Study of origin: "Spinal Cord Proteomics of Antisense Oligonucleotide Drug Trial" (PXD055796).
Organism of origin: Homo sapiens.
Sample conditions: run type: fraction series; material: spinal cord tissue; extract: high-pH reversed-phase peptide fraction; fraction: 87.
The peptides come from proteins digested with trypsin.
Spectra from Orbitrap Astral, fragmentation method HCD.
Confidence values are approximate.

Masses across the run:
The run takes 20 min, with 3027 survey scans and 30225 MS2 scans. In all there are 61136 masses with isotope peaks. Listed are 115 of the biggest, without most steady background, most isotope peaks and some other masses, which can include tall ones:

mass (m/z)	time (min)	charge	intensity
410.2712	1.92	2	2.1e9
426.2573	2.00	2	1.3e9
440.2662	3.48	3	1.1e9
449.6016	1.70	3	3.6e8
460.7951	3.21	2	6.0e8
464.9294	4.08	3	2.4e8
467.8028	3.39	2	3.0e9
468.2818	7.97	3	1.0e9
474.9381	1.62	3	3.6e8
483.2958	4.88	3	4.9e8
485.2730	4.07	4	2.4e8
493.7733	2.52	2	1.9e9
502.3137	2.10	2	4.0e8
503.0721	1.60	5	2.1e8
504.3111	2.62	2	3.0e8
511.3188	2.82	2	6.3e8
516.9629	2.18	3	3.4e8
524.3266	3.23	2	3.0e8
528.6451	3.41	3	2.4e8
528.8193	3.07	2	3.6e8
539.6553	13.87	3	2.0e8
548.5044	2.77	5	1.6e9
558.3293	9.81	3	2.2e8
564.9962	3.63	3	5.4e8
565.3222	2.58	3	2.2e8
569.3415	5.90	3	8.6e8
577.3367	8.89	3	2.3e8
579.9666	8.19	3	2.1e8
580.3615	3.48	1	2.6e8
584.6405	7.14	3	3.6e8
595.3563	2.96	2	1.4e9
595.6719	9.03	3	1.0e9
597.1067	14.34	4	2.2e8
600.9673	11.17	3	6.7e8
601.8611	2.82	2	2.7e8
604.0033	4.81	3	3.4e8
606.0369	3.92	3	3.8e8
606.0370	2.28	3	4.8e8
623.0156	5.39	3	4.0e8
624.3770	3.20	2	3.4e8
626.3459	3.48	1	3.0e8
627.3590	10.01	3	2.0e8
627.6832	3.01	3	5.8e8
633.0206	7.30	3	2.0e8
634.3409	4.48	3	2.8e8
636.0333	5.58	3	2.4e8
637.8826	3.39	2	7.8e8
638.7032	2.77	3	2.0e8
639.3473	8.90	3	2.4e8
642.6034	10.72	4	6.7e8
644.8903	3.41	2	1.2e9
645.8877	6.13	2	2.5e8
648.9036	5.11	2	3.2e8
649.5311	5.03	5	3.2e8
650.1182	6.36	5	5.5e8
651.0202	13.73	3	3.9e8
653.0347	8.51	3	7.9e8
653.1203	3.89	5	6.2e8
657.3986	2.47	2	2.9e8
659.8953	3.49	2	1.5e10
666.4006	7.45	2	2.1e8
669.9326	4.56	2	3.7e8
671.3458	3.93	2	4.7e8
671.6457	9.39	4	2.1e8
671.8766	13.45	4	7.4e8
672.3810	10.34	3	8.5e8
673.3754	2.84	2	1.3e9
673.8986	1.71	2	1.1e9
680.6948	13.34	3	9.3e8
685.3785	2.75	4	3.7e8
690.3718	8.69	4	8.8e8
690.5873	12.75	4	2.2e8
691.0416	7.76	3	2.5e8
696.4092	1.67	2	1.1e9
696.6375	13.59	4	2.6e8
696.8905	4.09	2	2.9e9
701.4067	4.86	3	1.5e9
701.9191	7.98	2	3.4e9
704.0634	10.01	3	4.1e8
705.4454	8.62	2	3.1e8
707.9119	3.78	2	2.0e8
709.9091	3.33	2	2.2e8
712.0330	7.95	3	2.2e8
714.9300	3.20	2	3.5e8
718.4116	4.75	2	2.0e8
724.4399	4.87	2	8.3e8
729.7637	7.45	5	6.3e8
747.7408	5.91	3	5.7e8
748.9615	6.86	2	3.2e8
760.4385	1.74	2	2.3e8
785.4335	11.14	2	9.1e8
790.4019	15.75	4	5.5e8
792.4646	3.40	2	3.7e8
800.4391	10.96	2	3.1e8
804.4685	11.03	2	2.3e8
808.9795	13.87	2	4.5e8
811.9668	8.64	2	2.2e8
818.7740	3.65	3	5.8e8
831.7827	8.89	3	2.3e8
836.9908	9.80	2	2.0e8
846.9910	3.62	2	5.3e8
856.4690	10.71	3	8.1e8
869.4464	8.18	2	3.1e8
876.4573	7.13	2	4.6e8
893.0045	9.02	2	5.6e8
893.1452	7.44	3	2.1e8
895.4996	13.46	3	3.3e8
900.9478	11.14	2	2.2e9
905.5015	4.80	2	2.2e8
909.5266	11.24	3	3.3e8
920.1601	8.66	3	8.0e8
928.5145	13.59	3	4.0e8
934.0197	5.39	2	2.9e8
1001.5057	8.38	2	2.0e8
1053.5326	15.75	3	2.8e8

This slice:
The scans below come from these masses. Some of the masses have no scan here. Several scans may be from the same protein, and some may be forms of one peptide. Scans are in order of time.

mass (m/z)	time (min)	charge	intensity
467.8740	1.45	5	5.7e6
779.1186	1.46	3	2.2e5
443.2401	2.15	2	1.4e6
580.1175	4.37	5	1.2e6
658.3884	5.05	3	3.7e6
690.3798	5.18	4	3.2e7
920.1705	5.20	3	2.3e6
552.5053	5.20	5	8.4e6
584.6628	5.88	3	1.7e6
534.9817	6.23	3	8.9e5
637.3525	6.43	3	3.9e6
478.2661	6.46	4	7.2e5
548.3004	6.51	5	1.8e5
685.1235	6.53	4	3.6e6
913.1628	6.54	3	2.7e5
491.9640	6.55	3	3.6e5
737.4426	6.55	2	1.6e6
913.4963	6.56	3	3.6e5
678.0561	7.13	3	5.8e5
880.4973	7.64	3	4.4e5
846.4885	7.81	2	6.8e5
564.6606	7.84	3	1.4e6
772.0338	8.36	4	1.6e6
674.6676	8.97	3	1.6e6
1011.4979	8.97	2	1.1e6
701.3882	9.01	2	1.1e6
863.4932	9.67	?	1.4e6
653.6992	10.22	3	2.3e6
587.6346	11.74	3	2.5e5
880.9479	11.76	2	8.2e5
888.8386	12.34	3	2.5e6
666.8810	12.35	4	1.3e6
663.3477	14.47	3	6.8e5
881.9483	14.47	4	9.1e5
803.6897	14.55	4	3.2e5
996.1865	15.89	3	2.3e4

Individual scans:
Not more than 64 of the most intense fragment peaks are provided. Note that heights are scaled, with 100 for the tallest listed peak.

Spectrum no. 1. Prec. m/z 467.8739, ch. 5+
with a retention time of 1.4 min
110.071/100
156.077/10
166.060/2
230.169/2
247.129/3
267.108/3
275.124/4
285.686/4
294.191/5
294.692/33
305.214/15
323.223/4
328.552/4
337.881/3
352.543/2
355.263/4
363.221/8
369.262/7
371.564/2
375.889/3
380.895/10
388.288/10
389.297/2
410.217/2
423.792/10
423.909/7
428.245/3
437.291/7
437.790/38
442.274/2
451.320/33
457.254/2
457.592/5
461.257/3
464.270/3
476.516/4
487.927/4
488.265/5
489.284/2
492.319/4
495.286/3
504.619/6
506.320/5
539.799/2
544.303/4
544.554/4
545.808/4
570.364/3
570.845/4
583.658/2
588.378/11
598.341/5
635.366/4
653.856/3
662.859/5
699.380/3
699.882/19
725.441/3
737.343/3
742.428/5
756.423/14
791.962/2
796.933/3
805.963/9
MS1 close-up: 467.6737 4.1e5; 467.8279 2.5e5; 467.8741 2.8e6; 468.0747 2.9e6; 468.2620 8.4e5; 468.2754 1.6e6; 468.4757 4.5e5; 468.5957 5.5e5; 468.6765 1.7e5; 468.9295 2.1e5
Interpreted peaks: y1 +K(+304.21) at 451.320, y2 +H at 588.378, y2²⁺ at 294.692, y3 +H at 725.441, y3²⁺ at 363.221, y7²⁺ at 598.341, y8²⁺ +E at 662.859, y9³⁺ +H at 487.927, b1²⁺ +(+304.21)-K(+304.21) at 369.262, b2²⁺ +H at 437.790, b3²⁺ +H at 506.320, b3³⁺ at 337.881, b4²⁺ +E at 570.845, b4³⁺ at 380.895, b5²⁺ +E at 635.366, b5³⁺ at 423.909, b6²⁺ +E at 699.882, b7²⁺ +I at 756.423, b7³⁺ at 504.619, b8²⁺ +V at 805.963, y2-H2O at 570.364, y8-H2O²⁺ at 653.856, parent-H2O⁵⁺ at 464.270, internal HH-CO at 247.129, internal HE at 267.108, internal HH at 275.124, imm(H) at 110.071, whole tag at 305.214, y9³⁺ 13C at 488.265
Possible peptides:
1. (+304.21)-K(+304.21)HHEEEIVHHK(+304.21)	0.99

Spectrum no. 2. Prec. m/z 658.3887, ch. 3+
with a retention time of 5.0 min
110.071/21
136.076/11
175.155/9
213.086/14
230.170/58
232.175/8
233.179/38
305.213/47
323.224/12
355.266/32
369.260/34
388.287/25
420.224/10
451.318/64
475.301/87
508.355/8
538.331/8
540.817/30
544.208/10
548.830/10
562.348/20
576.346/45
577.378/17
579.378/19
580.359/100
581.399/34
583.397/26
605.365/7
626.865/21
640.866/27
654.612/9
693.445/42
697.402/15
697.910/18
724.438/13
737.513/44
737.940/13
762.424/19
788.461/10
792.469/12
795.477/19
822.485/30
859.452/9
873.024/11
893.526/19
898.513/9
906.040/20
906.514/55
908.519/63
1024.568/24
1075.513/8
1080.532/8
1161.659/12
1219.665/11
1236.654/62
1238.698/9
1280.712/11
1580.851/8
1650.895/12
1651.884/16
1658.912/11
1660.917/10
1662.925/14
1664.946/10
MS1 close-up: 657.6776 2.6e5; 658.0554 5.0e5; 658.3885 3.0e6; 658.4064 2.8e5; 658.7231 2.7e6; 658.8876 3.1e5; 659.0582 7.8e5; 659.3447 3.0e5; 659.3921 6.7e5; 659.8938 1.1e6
Interpreted peaks: y1 +K(+304.21) at 451.318, y2 +E at 580.359, y3 +I at 693.445, y4 +E at 822.485, y5 +A at 893.526, y6 +M at 1024.568, y8 +PD at 1236.654, b1 +(+304.21)-K(+304.21) at 737.513, b1²⁺ at 369.260, b3²⁺ +PD at 475.301, b4²⁺ +M at 540.817, b5²⁺ +A at 576.346, b6 +E at 1280.712, b6²⁺ at 640.866, b7²⁺ +I at 697.402, y2-H2O at 562.348, internal PD at 213.086, internal PDMAE at 544.208, whole tag at 305.213, b7²⁺ 13C at 697.910
Possible peptides:
1. (+304.21)-K(+304.21)PDMAEIEK(+304.21)	0.99

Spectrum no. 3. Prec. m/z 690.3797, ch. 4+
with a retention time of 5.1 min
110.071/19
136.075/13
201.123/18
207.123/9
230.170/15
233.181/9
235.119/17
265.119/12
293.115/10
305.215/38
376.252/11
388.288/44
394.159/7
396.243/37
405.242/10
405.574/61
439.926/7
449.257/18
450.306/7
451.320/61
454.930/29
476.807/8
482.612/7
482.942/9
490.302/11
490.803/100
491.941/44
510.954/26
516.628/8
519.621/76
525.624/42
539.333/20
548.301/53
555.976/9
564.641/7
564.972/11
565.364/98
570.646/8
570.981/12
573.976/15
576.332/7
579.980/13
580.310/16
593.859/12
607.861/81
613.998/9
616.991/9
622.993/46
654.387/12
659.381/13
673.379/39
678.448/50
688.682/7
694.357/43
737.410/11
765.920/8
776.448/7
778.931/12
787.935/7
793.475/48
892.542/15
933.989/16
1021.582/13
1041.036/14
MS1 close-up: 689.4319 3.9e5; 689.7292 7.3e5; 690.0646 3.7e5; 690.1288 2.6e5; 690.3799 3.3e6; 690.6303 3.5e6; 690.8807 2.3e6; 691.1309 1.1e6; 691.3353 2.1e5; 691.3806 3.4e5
Interpreted peaks: y1 +K(+304.21) at 451.320, y2 +N at 565.364, y3 +L at 678.448, y4 +D at 793.475, y5 +V at 892.542, y6 +E at 1021.582, b1 +(+304.21)-A at 376.252, b3 +GD at 548.301, b4²⁺ +K(+304.21) at 490.803, b5²⁺ +P at 539.333, b6²⁺ +H at 607.861, b6³⁺ at 405.574, b7²⁺ +M at 673.379, b7³⁺ at 449.257, b8²⁺ +Q at 737.410, b8³⁺ at 491.941, b9²⁺ +T at 787.935, b9³⁺ at 525.624, b10³⁺ +Y at 579.980, b11²⁺ +E at 933.989, b11³⁺ at 622.993, b13²⁺ +VD at 1041.036, b13³⁺ at 694.357, y4-NH3 at 776.448, b9-H2O²⁺ at 778.931, internal PH-CO at 207.123, internal PH at 235.119, internal TY at 265.119, internal YE at 293.115, internal TYE at 394.159, imm(H) at 110.071, imm(Y) at 136.075, whole tag at 305.215, b10³⁺ 13C at 580.310
Possible peptides:
1. (+304.21)-AGDK(+304.21)PHMQTYEVDLNK(+304.21)	0.99

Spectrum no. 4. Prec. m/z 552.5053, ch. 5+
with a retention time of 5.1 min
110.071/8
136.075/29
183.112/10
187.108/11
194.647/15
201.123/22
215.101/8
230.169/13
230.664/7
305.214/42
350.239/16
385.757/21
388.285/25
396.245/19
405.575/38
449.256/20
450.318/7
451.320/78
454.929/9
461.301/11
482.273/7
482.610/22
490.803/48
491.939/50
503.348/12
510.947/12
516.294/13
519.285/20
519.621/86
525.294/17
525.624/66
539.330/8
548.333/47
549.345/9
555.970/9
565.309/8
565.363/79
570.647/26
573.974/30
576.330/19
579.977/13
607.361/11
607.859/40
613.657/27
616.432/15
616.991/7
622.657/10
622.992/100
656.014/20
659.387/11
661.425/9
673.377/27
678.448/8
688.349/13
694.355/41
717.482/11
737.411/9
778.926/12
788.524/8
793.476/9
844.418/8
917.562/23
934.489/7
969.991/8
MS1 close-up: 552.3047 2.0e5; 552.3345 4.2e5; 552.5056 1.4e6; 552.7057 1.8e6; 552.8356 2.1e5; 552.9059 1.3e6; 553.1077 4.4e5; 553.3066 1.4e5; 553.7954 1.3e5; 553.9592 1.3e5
Same neutral mass as scan 3, in a different charge state and at about the same time. Recurring here: scan 3's b9³⁺, b10³⁺, b11³⁺, b13³⁺, y1, y2, y3 and y4.
Interpreted peaks: y1 +K(+304.21) at 451.320, y2 +N at 565.363, y3 +L at 678.448, y4 +D at 793.476, b4²⁺ at 490.803, b5²⁺ +P at 539.330, b6²⁺ +H at 607.859, b6³⁺ at 405.575, b7²⁺ +M at 673.377, b7³⁺ at 449.256, b8²⁺ +Q at 737.411, b8³⁺ at 491.939, b9³⁺ +T at 525.624, b10³⁺ +Y at 579.977, b11³⁺ +E at 622.992, b12³⁺ +V at 656.014, b13³⁺ +D at 694.355, y2-NH3 at 548.333, y3-NH3 at 661.425, b9-H2O²⁺ at 778.926, internal VD-CO at 187.108, internal VD at 215.101, imm(H) at 110.071, imm(Y) at 136.075, whole tag at 305.214
Possible peptides:
1. (+304.21)-AGDK(+304.21)PHMQTYEVDLNK(+304.21)	0.99

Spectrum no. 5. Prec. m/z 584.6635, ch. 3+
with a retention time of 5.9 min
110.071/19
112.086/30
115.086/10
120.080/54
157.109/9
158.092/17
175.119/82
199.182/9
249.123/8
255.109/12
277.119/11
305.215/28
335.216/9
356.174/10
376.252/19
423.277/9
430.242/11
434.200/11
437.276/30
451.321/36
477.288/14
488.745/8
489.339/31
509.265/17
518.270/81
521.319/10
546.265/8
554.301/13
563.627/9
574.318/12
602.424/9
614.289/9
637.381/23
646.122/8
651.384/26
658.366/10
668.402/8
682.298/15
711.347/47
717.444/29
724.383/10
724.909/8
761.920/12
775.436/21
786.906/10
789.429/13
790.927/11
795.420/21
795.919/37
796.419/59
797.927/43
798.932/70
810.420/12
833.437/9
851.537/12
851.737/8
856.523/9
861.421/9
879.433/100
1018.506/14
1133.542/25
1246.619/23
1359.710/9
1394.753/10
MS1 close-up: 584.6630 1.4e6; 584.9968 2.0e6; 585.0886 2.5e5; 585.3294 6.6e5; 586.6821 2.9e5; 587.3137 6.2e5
Interpreted peaks: y1 +R at 175.119, y4 +YFE at 614.289, y5 +P at 711.347, y5²⁺ at 356.174, y7 +PA at 879.433, y8²⁺ +R at 518.270, b1 +(+304.21)-A at 376.252, b2 +L at 489.339, b3 +I at 602.424, b4 +D at 717.444, b5²⁺ +R at 437.276, b7²⁺ +PA at 521.319, b9²⁺ +PY at 651.384, b10²⁺ +F at 724.909, b11²⁺ +E at 789.429, y1-H2O at 157.109, y1-NH3 at 158.092, y3-NH3 at 434.200, y7-H2O at 861.421, y8-NH3 at 1018.506, y8-H2O²⁺ at 509.265, y9-NH3 at 1133.542, y10-NH3 at 1246.619, y11-NH3 at 1359.710, b5-NH3 at 856.523, b6-NH3²⁺ at 477.288, internal FE-CO at 249.123, internal FE at 277.119, imm(R-NH3) at 112.086, imm(F) at 120.080, whole tag at 305.215
Possible peptides:
1. (+304.21)-ALIDRPAPYFER	0.99

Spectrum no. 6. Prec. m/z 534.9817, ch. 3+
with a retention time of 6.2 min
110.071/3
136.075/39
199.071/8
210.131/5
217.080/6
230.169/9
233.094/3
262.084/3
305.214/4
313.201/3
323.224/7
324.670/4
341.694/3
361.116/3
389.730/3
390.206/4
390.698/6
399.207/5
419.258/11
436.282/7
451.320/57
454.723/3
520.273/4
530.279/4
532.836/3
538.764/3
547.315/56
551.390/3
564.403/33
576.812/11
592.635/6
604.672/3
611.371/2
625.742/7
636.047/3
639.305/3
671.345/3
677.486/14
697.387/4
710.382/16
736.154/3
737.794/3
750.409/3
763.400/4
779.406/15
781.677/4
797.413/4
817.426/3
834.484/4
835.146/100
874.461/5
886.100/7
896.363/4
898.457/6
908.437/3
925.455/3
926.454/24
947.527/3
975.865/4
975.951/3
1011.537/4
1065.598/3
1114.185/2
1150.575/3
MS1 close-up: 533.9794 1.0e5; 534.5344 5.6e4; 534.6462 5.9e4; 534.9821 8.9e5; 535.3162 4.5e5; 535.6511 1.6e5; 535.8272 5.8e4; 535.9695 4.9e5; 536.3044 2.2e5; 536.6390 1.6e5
Interpreted peaks: y1 +K(+304.21) at 451.320, y2 +L at 564.403, y3 +L at 677.486, b1 +(+304.21)-N at 419.258, b2 +Q at 547.315, b3 +Y at 710.382, b4 +S at 797.413, b5 +E at 926.454, b4-H2O at 779.406, b5-H2O at 908.437, a5 at 898.457, internal SE-H2O at 199.071, internal SE at 217.080, imm(Y) at 136.075, whole tag at 305.214
Possible peptides:
1. (+304.21)-NQYSELLK(+304.21)	0.99

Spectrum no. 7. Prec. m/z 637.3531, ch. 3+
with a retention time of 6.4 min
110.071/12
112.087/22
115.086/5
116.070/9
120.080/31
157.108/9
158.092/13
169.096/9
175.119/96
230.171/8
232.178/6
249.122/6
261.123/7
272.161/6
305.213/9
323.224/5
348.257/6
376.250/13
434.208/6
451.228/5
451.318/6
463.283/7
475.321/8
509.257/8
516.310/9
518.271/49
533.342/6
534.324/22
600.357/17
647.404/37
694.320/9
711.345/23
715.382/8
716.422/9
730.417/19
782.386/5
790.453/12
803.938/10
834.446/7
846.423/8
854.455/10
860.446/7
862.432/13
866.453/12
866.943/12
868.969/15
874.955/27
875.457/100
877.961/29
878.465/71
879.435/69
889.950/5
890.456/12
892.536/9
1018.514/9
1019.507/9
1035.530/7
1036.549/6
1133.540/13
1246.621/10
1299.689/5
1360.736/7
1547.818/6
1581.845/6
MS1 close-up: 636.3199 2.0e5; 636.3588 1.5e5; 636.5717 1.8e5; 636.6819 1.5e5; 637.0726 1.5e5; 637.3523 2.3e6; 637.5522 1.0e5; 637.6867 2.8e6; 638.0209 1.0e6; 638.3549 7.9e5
Against scan 5, this peptide measures about 158.07 Da heavier. The peaks in common include that scan's b1, y1, y5, y7 and y8²⁺. Shifted by that mass, divided by the ion's charge: scan 5's b2 to 647.404 (b4 here), b5²⁺ to 516.310 (b7²⁺ here), b7²⁺ to 600.357 (b9²⁺ here), b9²⁺ to 730.417 (b11²⁺ here).
Interpreted peaks: y1 +R at 175.119, y3 +FE at 451.228, y5 +PY at 711.345, y6 +A at 782.386, y7 +P at 879.435, y8 +R at 1035.530, y8²⁺ at 518.271, b1 +(+304.21)-A at 376.250, b2 +S at 463.283, b3 +A at 534.324, b4 +L at 647.404, b7²⁺ +IDR at 516.310, b9²⁺ +PA at 600.357, b11²⁺ +PY at 730.417, y1-H2O at 157.108, y1-NH3 at 158.092, y3-NH3 at 434.208, y5-NH3 at 694.320, y8-NH3 at 1018.514, y9-NH3 at 1133.540, y10-NH3 at 1246.621, y12-H2O²⁺ at 715.382, a1 at 348.257, internal PA at 169.096, internal PY at 261.123, internal SAL at 272.161, imm(R-NH3) at 112.087, imm(F) at 120.080, whole tag at 305.213
Possible peptides:
1. (+304.21)-ASALIDRPAPYFER	0.99

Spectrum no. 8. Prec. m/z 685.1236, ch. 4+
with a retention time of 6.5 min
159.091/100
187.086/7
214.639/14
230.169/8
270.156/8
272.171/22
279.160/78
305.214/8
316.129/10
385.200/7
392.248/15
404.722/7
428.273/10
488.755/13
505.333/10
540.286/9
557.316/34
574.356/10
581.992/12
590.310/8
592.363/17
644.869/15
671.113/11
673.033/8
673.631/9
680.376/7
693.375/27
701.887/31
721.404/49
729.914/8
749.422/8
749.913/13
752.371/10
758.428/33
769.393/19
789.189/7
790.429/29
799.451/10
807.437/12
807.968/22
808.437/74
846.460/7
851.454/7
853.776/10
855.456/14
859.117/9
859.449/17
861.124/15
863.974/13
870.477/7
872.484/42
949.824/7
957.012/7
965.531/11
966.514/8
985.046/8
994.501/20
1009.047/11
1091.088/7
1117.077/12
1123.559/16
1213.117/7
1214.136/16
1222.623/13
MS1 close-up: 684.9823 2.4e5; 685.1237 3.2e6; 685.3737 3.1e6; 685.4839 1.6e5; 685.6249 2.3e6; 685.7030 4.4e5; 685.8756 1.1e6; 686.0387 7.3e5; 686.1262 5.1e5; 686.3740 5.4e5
Interpreted peaks: y2 +PR at 272.171, y3 +R at 428.273, y3²⁺ at 214.639, y4 +E at 557.316, y4²⁺ at 279.160, y6 +PD at 769.393, y6²⁺ at 385.200, y8²⁺ +SK(+304.21) at 644.869, y9²⁺ +N at 701.887, y10²⁺ +I at 758.428, y11²⁺ +V at 807.968, y12²⁺ +E at 872.484, y12³⁺ at 581.992, y13²⁺ +W at 965.531, y14²⁺ +S at 1009.047, y14³⁺ at 673.033, y16²⁺ +SE at 1117.077, b1 +(+304.21)-S at 392.248, b2 +L at 505.333, b3 +S at 592.363, b4 +E at 721.404, b5 +S at 808.437, b7 +WE at 1123.559, b8 +V at 1222.623, b12²⁺ at 985.046, b14²⁺ +PD at 1091.088, y4-NH3 at 540.286, y4-H2O²⁺ at 270.156, y6-NH3 at 752.371, y9-NH3²⁺ at 693.375, y10-H2O²⁺ at 749.422, y10-NH3²⁺ at 749.913, y11-NH3²⁺ at 799.451, y12-NH3²⁺ at 863.974, y13-NH3²⁺ at 957.012, b3-H2O at 574.356, b5-H2O at 790.429, internal WE at 316.129, imm(W) at 159.091, whole tag at 305.214
Possible peptides:
1. (+304.21)-SLSESWEVINSK(+304.21)PDERPR	0.99

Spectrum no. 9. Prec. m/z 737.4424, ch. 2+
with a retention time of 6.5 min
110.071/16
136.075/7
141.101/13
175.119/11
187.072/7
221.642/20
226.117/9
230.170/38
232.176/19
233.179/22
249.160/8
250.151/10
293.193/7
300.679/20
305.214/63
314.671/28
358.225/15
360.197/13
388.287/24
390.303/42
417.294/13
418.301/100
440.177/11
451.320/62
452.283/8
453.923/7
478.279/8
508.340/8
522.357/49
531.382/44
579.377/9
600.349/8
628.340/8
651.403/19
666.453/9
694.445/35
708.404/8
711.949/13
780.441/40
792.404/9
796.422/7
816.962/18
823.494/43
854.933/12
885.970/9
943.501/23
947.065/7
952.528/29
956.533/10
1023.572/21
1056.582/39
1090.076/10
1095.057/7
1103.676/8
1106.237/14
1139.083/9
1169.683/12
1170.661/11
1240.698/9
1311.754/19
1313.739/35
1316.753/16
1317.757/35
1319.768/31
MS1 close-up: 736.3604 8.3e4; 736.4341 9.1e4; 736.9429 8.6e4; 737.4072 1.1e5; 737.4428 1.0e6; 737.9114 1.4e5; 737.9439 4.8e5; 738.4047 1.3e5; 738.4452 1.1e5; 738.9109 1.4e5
Interpreted peaks: y1 +K(+304.21) at 451.320, y2 +A at 522.357, y3 +E at 651.403, y4 +E at 780.441, y5 +Y at 943.501, y6 +L at 1056.582, b1 +(+304.21)-L at 418.301, b2 +L at 531.382, b3 +Y at 694.445, b4 +E at 823.494, b5 +E at 952.528, b6 +A at 1023.572, a1 at 390.303, a3 at 666.453, imm(Y) at 136.075, whole tag at 305.214
Possible peptides:
1. (+304.21)-LLYEEAK(+304.21)	0.99

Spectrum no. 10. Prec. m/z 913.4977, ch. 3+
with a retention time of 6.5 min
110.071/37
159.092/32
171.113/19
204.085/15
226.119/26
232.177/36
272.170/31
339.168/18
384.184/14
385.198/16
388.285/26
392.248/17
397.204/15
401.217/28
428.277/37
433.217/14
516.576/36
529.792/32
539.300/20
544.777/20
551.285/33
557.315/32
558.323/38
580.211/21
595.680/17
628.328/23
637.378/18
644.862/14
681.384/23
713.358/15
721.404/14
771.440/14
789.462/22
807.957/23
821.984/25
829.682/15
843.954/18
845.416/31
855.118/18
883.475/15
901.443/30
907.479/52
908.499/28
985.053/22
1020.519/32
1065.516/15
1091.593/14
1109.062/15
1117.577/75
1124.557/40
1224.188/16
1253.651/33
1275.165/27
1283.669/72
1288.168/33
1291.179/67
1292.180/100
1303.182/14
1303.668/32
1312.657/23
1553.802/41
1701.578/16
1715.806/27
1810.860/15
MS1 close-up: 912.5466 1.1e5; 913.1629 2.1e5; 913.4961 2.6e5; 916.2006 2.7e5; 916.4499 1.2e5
Interpreted peaks: y2 +PR at 272.170, y3 +R at 428.277, y4 +E at 557.315, y6²⁺ +PD at 385.198, y8²⁺ +SK(+304.21) at 644.862, y11²⁺ +VIN at 807.957, b1 +(+304.21)-S at 392.248, b4 +LSE at 721.404, b12²⁺ at 985.053, y4-H2O at 539.300, parent-NH3³⁺ at 907.479, imm(W) at 159.092, y4 13C at 558.323
Possible peptides:
1. (+304.21)-SLSESWEVINSK(+304.21)PDERPR at M+1	0.70

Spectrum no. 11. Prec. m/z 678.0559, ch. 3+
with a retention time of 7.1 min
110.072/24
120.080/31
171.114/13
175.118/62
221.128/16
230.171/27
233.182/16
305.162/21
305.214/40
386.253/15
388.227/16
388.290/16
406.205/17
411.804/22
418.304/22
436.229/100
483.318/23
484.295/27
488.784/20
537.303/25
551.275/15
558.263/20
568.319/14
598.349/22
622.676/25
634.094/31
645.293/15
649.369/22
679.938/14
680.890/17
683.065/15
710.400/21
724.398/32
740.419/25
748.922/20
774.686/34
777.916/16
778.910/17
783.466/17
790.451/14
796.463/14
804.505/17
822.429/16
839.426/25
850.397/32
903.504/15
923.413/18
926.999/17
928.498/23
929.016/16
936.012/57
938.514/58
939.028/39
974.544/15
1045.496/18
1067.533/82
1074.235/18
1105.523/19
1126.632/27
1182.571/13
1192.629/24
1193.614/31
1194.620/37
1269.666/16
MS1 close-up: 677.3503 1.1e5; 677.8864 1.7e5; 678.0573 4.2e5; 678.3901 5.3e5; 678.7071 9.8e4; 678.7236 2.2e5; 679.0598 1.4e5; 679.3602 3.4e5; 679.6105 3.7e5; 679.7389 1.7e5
Interpreted peaks: y1 +R at 175.118, y6 at 724.398, y7 +D at 839.426, y9 +EV at 1067.533, y10 +N(+0.98) at 1182.571, b1 +(+304.21)-I at 418.304, b3²⁺ +K(+304.21)N(+0.98) at 483.318, b8²⁺ at 748.922, y2-NH3 at 305.162, y3-NH3 at 406.205, b8-NH3²⁺ at 740.419, b9-H2O²⁺ at 796.463, imm(F) at 120.080, whole tag at 305.214
Possible peptides:
1. (+304.21)-IK(+304.21)N(+0.98)EVDSTLTFR	0.99

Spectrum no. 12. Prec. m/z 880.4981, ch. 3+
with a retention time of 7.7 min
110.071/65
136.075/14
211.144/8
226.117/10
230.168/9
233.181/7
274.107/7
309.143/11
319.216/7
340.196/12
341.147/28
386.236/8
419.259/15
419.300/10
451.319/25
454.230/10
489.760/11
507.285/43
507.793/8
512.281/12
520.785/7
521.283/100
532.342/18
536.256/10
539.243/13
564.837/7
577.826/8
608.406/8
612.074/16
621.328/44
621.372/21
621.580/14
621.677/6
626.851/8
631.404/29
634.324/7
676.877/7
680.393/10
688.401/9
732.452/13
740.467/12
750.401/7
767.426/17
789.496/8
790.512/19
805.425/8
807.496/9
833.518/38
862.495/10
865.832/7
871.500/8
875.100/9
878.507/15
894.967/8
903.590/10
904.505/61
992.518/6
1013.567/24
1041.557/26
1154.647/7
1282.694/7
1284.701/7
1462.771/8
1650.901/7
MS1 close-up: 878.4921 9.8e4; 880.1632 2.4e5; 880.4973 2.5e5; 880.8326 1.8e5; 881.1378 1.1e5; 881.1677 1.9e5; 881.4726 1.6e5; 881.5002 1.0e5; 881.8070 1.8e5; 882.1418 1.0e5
Interpreted peaks: y1 +K(+304.21) at 451.319, y4 +PQ(+0.98)R at 833.518, b1 +(+304.21)-N at 419.259, b2 +L at 532.342, b3 +V at 631.404, b4 +T at 732.452, b6 +GD at 904.505, b7 +H at 1041.557, b7²⁺ at 521.283, b8 +I at 1154.647, b8²⁺ at 577.826, b10²⁺ +PT at 676.877, b7-H2O²⁺ at 512.281, b14-NH3²⁺ at 894.967, a7 at 1013.567, internal IP at 211.144, internal PQ at 226.117, internal PQD at 341.147, internal PQDL at 454.230, internal PTPQD at 539.243, imm(H) at 110.071
Possible peptides:
1. (+304.21)-NLVTGDHIPTPQDLPQ(+0.98)RK(+304.21) at M+1	0.90

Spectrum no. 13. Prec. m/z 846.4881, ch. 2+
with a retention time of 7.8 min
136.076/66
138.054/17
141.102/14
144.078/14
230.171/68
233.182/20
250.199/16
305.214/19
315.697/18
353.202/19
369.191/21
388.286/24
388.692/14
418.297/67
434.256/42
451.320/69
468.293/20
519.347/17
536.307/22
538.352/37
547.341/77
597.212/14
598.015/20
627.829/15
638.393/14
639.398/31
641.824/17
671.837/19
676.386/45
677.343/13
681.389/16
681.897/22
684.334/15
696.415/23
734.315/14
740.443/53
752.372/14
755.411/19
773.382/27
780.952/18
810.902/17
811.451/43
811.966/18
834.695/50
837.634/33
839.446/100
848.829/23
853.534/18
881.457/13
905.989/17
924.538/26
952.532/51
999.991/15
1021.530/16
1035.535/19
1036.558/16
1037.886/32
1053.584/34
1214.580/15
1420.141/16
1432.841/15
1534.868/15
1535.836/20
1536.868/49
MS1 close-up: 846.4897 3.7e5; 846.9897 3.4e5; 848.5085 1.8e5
Interpreted peaks: y1 +K(+304.21) at 451.320, y2 +S at 538.352, y3 +T at 639.398, y4 +T at 740.443, y5 +I at 853.534, b1 +(+304.21)-L at 418.297, b2 +E at 547.341, b3 +E at 676.386, b4 +Y at 839.446, b5 +I at 952.532, b6 +T at 1053.584, a2 at 519.347, a4 at 811.451, a5 at 924.538, imm(Y) at 136.076, whole tag at 305.214
Possible peptides:
1. (+304.21)-LEEYITTSK(+304.21)	0.99

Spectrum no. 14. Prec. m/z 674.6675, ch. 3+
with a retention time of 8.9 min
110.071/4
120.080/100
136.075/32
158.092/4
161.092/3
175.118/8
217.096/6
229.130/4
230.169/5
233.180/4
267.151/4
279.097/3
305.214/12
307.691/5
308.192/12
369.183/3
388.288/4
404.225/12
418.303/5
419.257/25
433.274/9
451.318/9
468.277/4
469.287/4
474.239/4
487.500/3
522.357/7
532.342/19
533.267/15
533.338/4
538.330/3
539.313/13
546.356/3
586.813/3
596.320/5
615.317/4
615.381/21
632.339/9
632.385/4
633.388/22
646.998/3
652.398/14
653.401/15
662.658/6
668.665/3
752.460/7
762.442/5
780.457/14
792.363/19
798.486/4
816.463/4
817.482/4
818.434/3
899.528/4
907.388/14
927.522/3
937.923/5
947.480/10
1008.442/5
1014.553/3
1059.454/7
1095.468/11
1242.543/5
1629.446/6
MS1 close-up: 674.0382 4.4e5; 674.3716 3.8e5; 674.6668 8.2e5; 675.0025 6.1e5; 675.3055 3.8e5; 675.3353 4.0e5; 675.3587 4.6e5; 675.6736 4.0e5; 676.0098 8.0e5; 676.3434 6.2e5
Interpreted peaks: y1 +R at 175.118, y4 +GTA at 404.225, y5 +E at 533.267, y6 +V at 632.339, y7 +C(+57.02) at 792.363, y8 +N(+0.98) at 907.388, y9 +T at 1008.442, y10 +S at 1095.468, y11 +F at 1242.543, b1 +(+304.21)-N at 419.257, b2 +I at 532.342, b3 +T at 633.388, b4 +F at 780.457, b5 +F at 927.522, b6 +S at 1014.553, y1-NH3 at 158.092, y2-NH3 at 229.130, y6-NH3 at 615.317, b3-H2O at 615.381, b4-H2O at 762.442, a4 at 752.460, a5 at 899.528, parent-H2O³⁺ at 668.665, imm(F) at 120.080, whole tag at 305.214
Possible peptides:
1. (+304.21)-NITFFSTN(+0.98)C(+57.02)VEGTAR	0.99

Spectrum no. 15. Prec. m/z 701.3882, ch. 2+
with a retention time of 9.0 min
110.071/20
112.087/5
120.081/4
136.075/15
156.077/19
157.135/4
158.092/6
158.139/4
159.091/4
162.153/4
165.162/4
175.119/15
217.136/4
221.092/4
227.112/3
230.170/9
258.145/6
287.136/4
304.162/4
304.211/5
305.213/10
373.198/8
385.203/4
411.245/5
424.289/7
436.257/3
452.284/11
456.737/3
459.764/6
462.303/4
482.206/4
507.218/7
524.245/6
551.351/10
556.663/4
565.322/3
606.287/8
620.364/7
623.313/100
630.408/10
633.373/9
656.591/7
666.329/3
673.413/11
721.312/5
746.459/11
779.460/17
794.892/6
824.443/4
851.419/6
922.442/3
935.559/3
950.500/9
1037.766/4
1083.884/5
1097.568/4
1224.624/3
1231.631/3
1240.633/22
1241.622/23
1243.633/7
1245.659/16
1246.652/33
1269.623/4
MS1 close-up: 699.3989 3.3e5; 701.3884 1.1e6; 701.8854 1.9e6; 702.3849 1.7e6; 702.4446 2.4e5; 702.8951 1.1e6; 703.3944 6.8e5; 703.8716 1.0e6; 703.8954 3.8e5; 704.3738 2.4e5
Interpreted peaks: y1 +R at 175.119, y2 +E at 304.162, y4 +GY at 524.245, y5 +V at 623.313, y7 +ID at 851.419, y8 +V at 950.500, b1 +(+304.21)-F at 452.284, b2 +V at 551.351, b4 +ID at 779.460, b6 +VG at 935.559, y1-NH3 at 158.092, y2-NH3 at 287.136, y4-NH3 at 507.218, y5-NH3 at 606.287, y6-NH3 at 721.312, a1 at 424.289, internal GY at 221.092, imm(R-NH3) at 112.087, imm(F) at 120.081, imm(Y) at 136.075, whole tag at 305.213
Possible peptides:
1. (+304.21)-FVIDVGYER	0.99

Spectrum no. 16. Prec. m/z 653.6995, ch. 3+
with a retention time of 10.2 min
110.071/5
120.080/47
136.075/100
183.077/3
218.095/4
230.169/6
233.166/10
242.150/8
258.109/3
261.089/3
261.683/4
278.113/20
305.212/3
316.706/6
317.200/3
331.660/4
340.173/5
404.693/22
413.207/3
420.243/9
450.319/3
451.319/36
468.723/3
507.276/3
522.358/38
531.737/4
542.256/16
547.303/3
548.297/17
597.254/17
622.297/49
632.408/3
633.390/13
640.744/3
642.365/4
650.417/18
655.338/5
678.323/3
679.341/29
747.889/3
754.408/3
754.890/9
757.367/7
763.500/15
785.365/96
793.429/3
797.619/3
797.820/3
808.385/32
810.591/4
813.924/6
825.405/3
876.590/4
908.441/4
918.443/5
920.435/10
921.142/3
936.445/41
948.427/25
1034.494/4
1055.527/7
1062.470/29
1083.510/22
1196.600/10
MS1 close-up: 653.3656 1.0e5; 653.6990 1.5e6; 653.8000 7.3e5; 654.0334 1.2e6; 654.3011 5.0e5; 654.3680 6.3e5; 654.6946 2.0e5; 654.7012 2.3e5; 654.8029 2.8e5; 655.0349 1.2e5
Interpreted peaks: y1 +K(+304.21) at 451.319, y2 +A at 522.358, y2²⁺ at 261.683, y3 +Q at 650.417, y4 +I at 763.500, y5 +I at 876.590, b2 +(+304.21)-EN at 548.297, b3 +M at 679.341, b4 +E at 808.385, b5 +Q at 936.445, b6 +F at 1083.510, b7 +I at 1196.600, y3-H2O at 632.408, y3-NH3 at 633.390, y3-NH3²⁺ at 317.200, a5 at 908.441, imm(F) at 120.080, whole tag at 305.212
Possible peptides:
1. (+304.21)-ENMEQFIIQAK(+304.21)	0.99

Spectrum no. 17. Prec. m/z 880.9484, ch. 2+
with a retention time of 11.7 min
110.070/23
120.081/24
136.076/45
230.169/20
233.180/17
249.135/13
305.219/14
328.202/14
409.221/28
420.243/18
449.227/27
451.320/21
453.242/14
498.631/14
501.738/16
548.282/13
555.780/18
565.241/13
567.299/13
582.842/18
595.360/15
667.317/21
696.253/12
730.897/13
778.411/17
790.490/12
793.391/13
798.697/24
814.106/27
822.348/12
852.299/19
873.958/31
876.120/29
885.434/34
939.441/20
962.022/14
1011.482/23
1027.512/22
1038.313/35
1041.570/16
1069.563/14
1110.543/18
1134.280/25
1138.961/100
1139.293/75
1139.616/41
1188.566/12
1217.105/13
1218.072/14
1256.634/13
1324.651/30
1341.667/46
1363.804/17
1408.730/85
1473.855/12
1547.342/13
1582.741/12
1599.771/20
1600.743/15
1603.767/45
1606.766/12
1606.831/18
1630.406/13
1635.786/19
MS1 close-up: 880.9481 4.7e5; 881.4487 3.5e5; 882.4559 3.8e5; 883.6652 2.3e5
Interpreted peaks: y3 +FSR at 409.221, y8 at 1027.512, y10 +QW at 1341.667, b1 +(+304.21)-D at 420.243, b5 at 1011.482, b6 +V at 1110.543, y10-NH3 at 1324.651, imm(F) at 120.081, imm(Y) at 136.076
Possible peptides:
1. (+304.21)-DQWYNVLEFSR	0.98

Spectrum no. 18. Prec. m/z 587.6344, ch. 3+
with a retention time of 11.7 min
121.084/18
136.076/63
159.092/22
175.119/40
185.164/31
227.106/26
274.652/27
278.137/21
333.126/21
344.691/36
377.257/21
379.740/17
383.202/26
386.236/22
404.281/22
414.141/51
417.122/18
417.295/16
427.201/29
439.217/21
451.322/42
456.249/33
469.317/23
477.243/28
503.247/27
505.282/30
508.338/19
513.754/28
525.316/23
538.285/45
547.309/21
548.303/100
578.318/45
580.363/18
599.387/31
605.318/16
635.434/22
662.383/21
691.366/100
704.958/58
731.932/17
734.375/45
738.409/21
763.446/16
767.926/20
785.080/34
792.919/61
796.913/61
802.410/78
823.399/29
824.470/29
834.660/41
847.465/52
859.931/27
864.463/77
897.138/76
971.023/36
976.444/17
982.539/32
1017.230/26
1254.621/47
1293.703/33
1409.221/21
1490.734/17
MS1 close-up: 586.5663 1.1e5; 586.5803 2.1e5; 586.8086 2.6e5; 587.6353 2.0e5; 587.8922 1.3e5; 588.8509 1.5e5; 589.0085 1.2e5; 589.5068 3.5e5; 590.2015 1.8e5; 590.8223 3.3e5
Interpreted peaks: y1 +R at 175.119, y7 at 864.463, b2 +(+304.21)-DQ at 548.303, b3 +W at 734.375, imm(Y) at 136.076, imm(W) at 159.092
Possible peptides:
1. (+304.21)-DQWYNVLEFSR	0.90

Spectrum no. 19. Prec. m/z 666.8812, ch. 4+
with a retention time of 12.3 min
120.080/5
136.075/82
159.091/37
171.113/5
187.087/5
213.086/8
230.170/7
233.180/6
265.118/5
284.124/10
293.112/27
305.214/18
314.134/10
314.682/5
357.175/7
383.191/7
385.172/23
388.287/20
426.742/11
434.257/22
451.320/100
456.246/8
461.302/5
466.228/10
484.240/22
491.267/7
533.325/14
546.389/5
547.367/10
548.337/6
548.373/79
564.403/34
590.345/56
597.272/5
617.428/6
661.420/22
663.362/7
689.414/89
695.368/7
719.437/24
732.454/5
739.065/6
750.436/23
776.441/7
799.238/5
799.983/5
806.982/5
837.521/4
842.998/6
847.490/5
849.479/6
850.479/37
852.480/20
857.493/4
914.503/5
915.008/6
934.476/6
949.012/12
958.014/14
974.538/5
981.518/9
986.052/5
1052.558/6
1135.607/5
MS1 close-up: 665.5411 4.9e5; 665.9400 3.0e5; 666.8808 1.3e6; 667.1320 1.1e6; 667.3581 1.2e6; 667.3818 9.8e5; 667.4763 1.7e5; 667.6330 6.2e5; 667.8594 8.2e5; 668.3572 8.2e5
Interpreted peaks: y1 +K(+304.21) at 451.320, y2 +L at 564.403, y4 +SW at 837.521, y7²⁺ +K(+304.21)DD at 750.436, y8²⁺ +L at 806.982, b1 +(+304.21)-E at 434.257, b2 +V at 533.325, b3 +G at 590.345, b4 +V at 689.414, b5 +Y at 852.480, b6 +E at 981.518, b7 +A at 1052.558, b11²⁺ at 914.503, b12²⁺ +S at 958.014, y2-H2O at 546.389, b12-H2O²⁺ at 949.012, a4 at 661.420, internal YE-CO at 265.118, internal YE at 293.112, internal K(+304.21)D at 548.337, internal ALK(+304.21) at 617.428, internal K(+304.21)DD at 663.362, internal ALK(+304.21)D at 732.454, internal LK(+304.21)DD at 776.441, imm(Y) at 136.075, imm(W) at 159.091, whole tag at 305.214, b11²⁺ 13C at 915.008
Possible peptides:
1. (+304.21)-EVGVYEALK(+304.21)DDSWLK(+304.21)	0.99

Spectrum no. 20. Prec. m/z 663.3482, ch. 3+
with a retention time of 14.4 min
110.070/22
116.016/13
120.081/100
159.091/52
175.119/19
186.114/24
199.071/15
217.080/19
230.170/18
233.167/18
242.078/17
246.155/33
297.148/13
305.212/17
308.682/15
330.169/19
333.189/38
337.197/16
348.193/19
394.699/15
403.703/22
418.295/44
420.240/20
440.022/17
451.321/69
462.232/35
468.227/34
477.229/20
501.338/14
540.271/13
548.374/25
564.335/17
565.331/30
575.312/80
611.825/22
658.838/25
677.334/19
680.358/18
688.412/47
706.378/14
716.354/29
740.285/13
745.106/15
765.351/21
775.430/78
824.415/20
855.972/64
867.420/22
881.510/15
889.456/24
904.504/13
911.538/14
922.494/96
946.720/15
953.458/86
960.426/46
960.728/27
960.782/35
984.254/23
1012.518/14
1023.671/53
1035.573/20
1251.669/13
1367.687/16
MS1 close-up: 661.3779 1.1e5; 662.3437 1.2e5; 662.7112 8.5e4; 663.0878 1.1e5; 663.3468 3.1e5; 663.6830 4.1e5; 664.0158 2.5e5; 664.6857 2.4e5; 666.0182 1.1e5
Interpreted peaks: y1 +R at 175.119, y2 +A at 246.155, y3 +S at 333.189, y4 +E at 462.232, y5 +L at 575.312, y7 +SL at 775.430, y8 +F at 922.494, y9 +I at 1035.573, y11 +SE at 1251.669, b1 +(+304.21)-L at 418.295, b2 +M(+15.99) at 565.331, b3 +D at 680.358, b5 +GS at 824.415, b6 +E at 953.458, y8-H2O at 904.504, b2-CH4SO at 501.338, b6-CH4SO at 889.456, internal SE-H2O at 199.071, internal SE at 217.080, internal IFS at 348.193, imm(F) at 120.081, whole tag at 305.212
Possible peptides:
1. (+304.21)-LM(+15.99)DGSEIFSLLESAR	0.99

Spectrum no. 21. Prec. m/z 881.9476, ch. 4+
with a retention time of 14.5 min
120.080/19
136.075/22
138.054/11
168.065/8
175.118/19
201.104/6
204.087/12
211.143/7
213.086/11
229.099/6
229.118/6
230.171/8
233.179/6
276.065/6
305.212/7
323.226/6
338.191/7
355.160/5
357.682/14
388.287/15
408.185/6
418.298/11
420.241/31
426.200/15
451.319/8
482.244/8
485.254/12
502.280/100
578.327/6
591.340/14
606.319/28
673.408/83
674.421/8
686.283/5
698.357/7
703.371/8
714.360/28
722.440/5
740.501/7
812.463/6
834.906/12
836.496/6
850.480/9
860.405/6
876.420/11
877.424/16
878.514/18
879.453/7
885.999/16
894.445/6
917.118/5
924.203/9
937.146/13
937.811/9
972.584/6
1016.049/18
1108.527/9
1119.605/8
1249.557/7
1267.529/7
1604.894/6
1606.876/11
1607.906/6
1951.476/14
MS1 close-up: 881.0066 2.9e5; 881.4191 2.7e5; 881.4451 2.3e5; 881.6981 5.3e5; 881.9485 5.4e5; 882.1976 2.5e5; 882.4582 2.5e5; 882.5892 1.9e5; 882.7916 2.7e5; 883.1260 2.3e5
Interpreted peaks: y1 +R at 175.118, y4 +PMV at 502.280, y6 +PD at 714.360, y6²⁺ at 357.682, y7 +Y at 877.424, b1 +(+304.21)-D at 420.241, b2 +W at 606.319, b3 +P at 703.371, b6²⁺ +PIK(+304.21) at 673.408, b9²⁺ +PEQ at 850.480, b10²⁺ +A at 885.999, b12²⁺ +ME at 1016.049, y4-NH3 at 485.254, y7-NH3 at 860.405, a2 at 578.327, internal PM-CO at 201.104, internal PI at 211.143, internal PD at 213.086, internal PM at 229.099, internal LD at 229.118, internal DC(+57.02) at 276.065, internal PEQ at 355.160, internal PEQA at 426.200, internal PEQAME at 686.283, internal PPIK(+304.21) at 740.501, imm(Y) at 136.075, whole tag at 305.212
Possible peptides:
1. (+304.21)-DWPPIK(+304.21)PEQAMELLDC(+57.02)NYPDPMVR at M+2	0.85

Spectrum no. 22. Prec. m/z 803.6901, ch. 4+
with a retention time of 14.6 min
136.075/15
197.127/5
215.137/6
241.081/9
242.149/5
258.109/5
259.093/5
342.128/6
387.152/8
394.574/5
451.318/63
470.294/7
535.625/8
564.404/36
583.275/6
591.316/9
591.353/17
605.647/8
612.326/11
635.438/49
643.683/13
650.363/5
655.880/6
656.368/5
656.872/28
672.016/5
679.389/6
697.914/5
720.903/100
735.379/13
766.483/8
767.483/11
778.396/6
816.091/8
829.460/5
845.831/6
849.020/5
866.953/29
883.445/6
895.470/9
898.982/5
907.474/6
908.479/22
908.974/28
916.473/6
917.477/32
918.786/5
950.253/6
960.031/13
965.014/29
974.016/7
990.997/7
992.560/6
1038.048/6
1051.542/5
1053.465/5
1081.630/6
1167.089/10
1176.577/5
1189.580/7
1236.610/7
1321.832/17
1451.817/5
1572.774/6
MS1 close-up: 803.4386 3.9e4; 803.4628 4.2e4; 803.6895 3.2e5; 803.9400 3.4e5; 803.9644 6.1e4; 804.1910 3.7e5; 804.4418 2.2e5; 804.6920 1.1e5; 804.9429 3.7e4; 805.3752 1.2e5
Interpreted peaks: y1 +K(+304.21) at 451.318, y2 +L at 564.404, y3 +A at 635.438, y4 +M at 766.483, b3²⁺ +(+304.21)-K(+304.21)SD at 470.294, b5²⁺ +LE at 591.353, b6²⁺ +M at 656.872, b7²⁺ +Q at 720.903, b9²⁺ +YE at 866.953, b10²⁺ +T at 917.477, b11²⁺ +L at 974.016, b12²⁺ +Q at 1038.048, b14²⁺ +EE at 1167.089, b10-H2O²⁺ at 908.479, b11-H2O²⁺ at 965.014, internal TL-H2O at 197.127, internal TL at 215.137, internal EE-H2O at 241.081, internal LQ at 242.149, internal QE at 258.109, internal EE at 259.093, internal QEE at 387.152, imm(Y) at 136.075, b10-H2O²⁺ 13C at 908.974
Possible peptides:
1. (+304.21)-K(+304.21)SDLEMQYETLQEELMALK(+304.21)	0.99

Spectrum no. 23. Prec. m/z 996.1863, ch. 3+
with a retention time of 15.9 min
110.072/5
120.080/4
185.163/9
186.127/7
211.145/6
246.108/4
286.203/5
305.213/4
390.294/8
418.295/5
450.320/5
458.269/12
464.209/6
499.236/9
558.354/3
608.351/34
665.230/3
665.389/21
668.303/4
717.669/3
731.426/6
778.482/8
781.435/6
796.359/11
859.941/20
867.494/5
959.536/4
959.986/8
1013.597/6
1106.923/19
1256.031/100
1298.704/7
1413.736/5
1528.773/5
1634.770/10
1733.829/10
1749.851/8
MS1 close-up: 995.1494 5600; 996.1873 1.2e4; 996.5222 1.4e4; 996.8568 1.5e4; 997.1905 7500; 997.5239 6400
Interpreted peaks: y9 at 1013.597, y12 +GLD at 1298.704, y13 +D at 1413.736, y14 +D at 1528.773, b4 at 665.389, b5 +L at 778.482, b6²⁺ +H at 458.269, imm(H) at 110.072, imm(F) at 120.080, whole tag at 305.213
Possible peptides:
1. (+304.21)-FGGVLHLSDLDDDGLDEIIMAAPLR	0.90

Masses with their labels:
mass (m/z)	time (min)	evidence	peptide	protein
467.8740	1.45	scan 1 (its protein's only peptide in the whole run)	(+304.21)-K(+304.21)HHEEEIVHHK(+304.21)	ATP5IF1 (rests on one peptide)
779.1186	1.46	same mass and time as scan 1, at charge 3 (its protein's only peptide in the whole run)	(+304.21)-K(+304.21)HHEEEIVHHK(+304.21)	ATP5IF1 (rests on one peptide)
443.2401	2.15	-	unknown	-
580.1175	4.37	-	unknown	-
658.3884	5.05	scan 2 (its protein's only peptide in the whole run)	(+304.21)-K(+304.21)PDMAEIEK(+304.21)	TMSB4X (rests on one peptide)
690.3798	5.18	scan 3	(+304.21)-AGDK(+304.21)PHMQTYEVDLNK(+304.21)	SDHB
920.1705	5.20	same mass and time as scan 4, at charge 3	(+304.21)-AGDK(+304.21)PHMQTYEVDLNK(+304.21)	SDHB
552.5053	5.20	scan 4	(+304.21)-AGDK(+304.21)PHMQTYEVDLNK(+304.21)	SDHB
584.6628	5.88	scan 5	(+304.21)-ALIDRPAPYFER	EPB41L3
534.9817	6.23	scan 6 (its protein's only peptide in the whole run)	(+304.21)-NQYSELLK(+304.21)	EVI5L (rests on one peptide)
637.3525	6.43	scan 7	(+304.21)-ASALIDRPAPYFER	EPB41L3
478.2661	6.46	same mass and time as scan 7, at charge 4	(+304.21)-ASALIDRPAPYFER	EPB41L3
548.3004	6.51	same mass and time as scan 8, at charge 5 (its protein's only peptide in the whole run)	(+304.21)-SLSESWEVINSK(+304.21)PDERPR	RETREG1 (rests on one peptide)
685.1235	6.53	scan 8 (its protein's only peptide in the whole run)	(+304.21)-SLSESWEVINSK(+304.21)PDERPR	RETREG1 (rests on one peptide)
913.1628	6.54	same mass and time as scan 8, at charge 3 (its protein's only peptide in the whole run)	(+304.21)-SLSESWEVINSK(+304.21)PDERPR	RETREG1 (rests on one peptide)
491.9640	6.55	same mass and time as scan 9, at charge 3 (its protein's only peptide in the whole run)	(+304.21)-LLYEEAK(+304.21)	FRMD8P1 (or a close relative) (rests on one peptide)
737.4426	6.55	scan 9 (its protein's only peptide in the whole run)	(+304.21)-LLYEEAK(+304.21)	FRMD8P1 (or a close relative) (rests on one peptide)
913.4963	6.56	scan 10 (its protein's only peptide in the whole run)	(+304.21)-SLSESWEVINSK(+304.21)PDERPR at M+1 (uncertain)	RETREG1, if the peptide is right (rests on one peptide)
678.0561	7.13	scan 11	(+304.21)-IK(+304.21)N(+0.98)EVDSTLTFR	SDHB
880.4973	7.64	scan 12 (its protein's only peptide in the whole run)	(+304.21)-NLVTGDHIPTPQDLPQ(+0.98)RK(+304.21) at M+1	ENSA (rests on one peptide)
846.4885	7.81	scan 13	(+304.21)-LEEYITTSK(+304.21)	SMC1A
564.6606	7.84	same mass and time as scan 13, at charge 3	(+304.21)-LEEYITTSK(+304.21)	SMC1A
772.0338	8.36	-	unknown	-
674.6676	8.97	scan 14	(+304.21)-NITFFSTN(+0.98)C(+57.02)VEGTAR	ATP1A3
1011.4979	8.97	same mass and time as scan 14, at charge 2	(+304.21)-NITFFSTN(+0.98)C(+57.02)VEGTAR	ATP1A3
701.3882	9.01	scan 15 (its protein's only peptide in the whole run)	(+304.21)-FVIDVGYER	ACTR3C (or a close relative) (rests on one peptide)
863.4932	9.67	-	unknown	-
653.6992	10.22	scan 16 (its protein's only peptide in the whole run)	(+304.21)-ENMEQFIIQAK(+304.21)	FMN2 (rests on one peptide)
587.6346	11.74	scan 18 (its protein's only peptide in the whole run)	(+304.21)-DQWYNVLEFSR	DCUN1D5 (rests on one peptide)
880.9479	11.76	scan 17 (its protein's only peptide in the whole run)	(+304.21)-DQWYNVLEFSR	DCUN1D5 (rests on one peptide)
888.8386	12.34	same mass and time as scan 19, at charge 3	(+304.21)-EVGVYEALK(+304.21)DDSWLK(+304.21)	MDH1
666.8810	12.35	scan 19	(+304.21)-EVGVYEALK(+304.21)DDSWLK(+304.21)	MDH1
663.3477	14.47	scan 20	(+304.21)-LM(+15.99)DGSEIFSLLESAR	EPB41L3
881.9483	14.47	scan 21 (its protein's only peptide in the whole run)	(+304.21)-DWPPIK(+304.21)PEQAMELLDC(+57.02)NYPDPMVR at M+2	PIK3CA (rests on one peptide)
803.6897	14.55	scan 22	(+304.21)-K(+304.21)SDLEMQYETLQEELMALK(+304.21)	KRT9 (or a close relative), a contaminant
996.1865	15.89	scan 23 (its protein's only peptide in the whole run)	(+304.21)-FGGVLHLSDLDDDGLDEIIMAAPLR	GPLD1 (rests on one peptide)

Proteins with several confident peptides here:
- Scans 3, 4 and 11: 2 peptides of Succinate dehydrogenase [ubiquinone] iron-sulfur subunit, mitochondrial (SDHB, P21912). These scans cover residues 52-67 and 79-90 of its 280 residues.
- Scans 5, 7 and 20: 3 peptides of Band 4.1-like protein 3 (EPB41L3, Q9Y2J2). These scans cover residues 419-432 and 792-806 of its 1087 residues.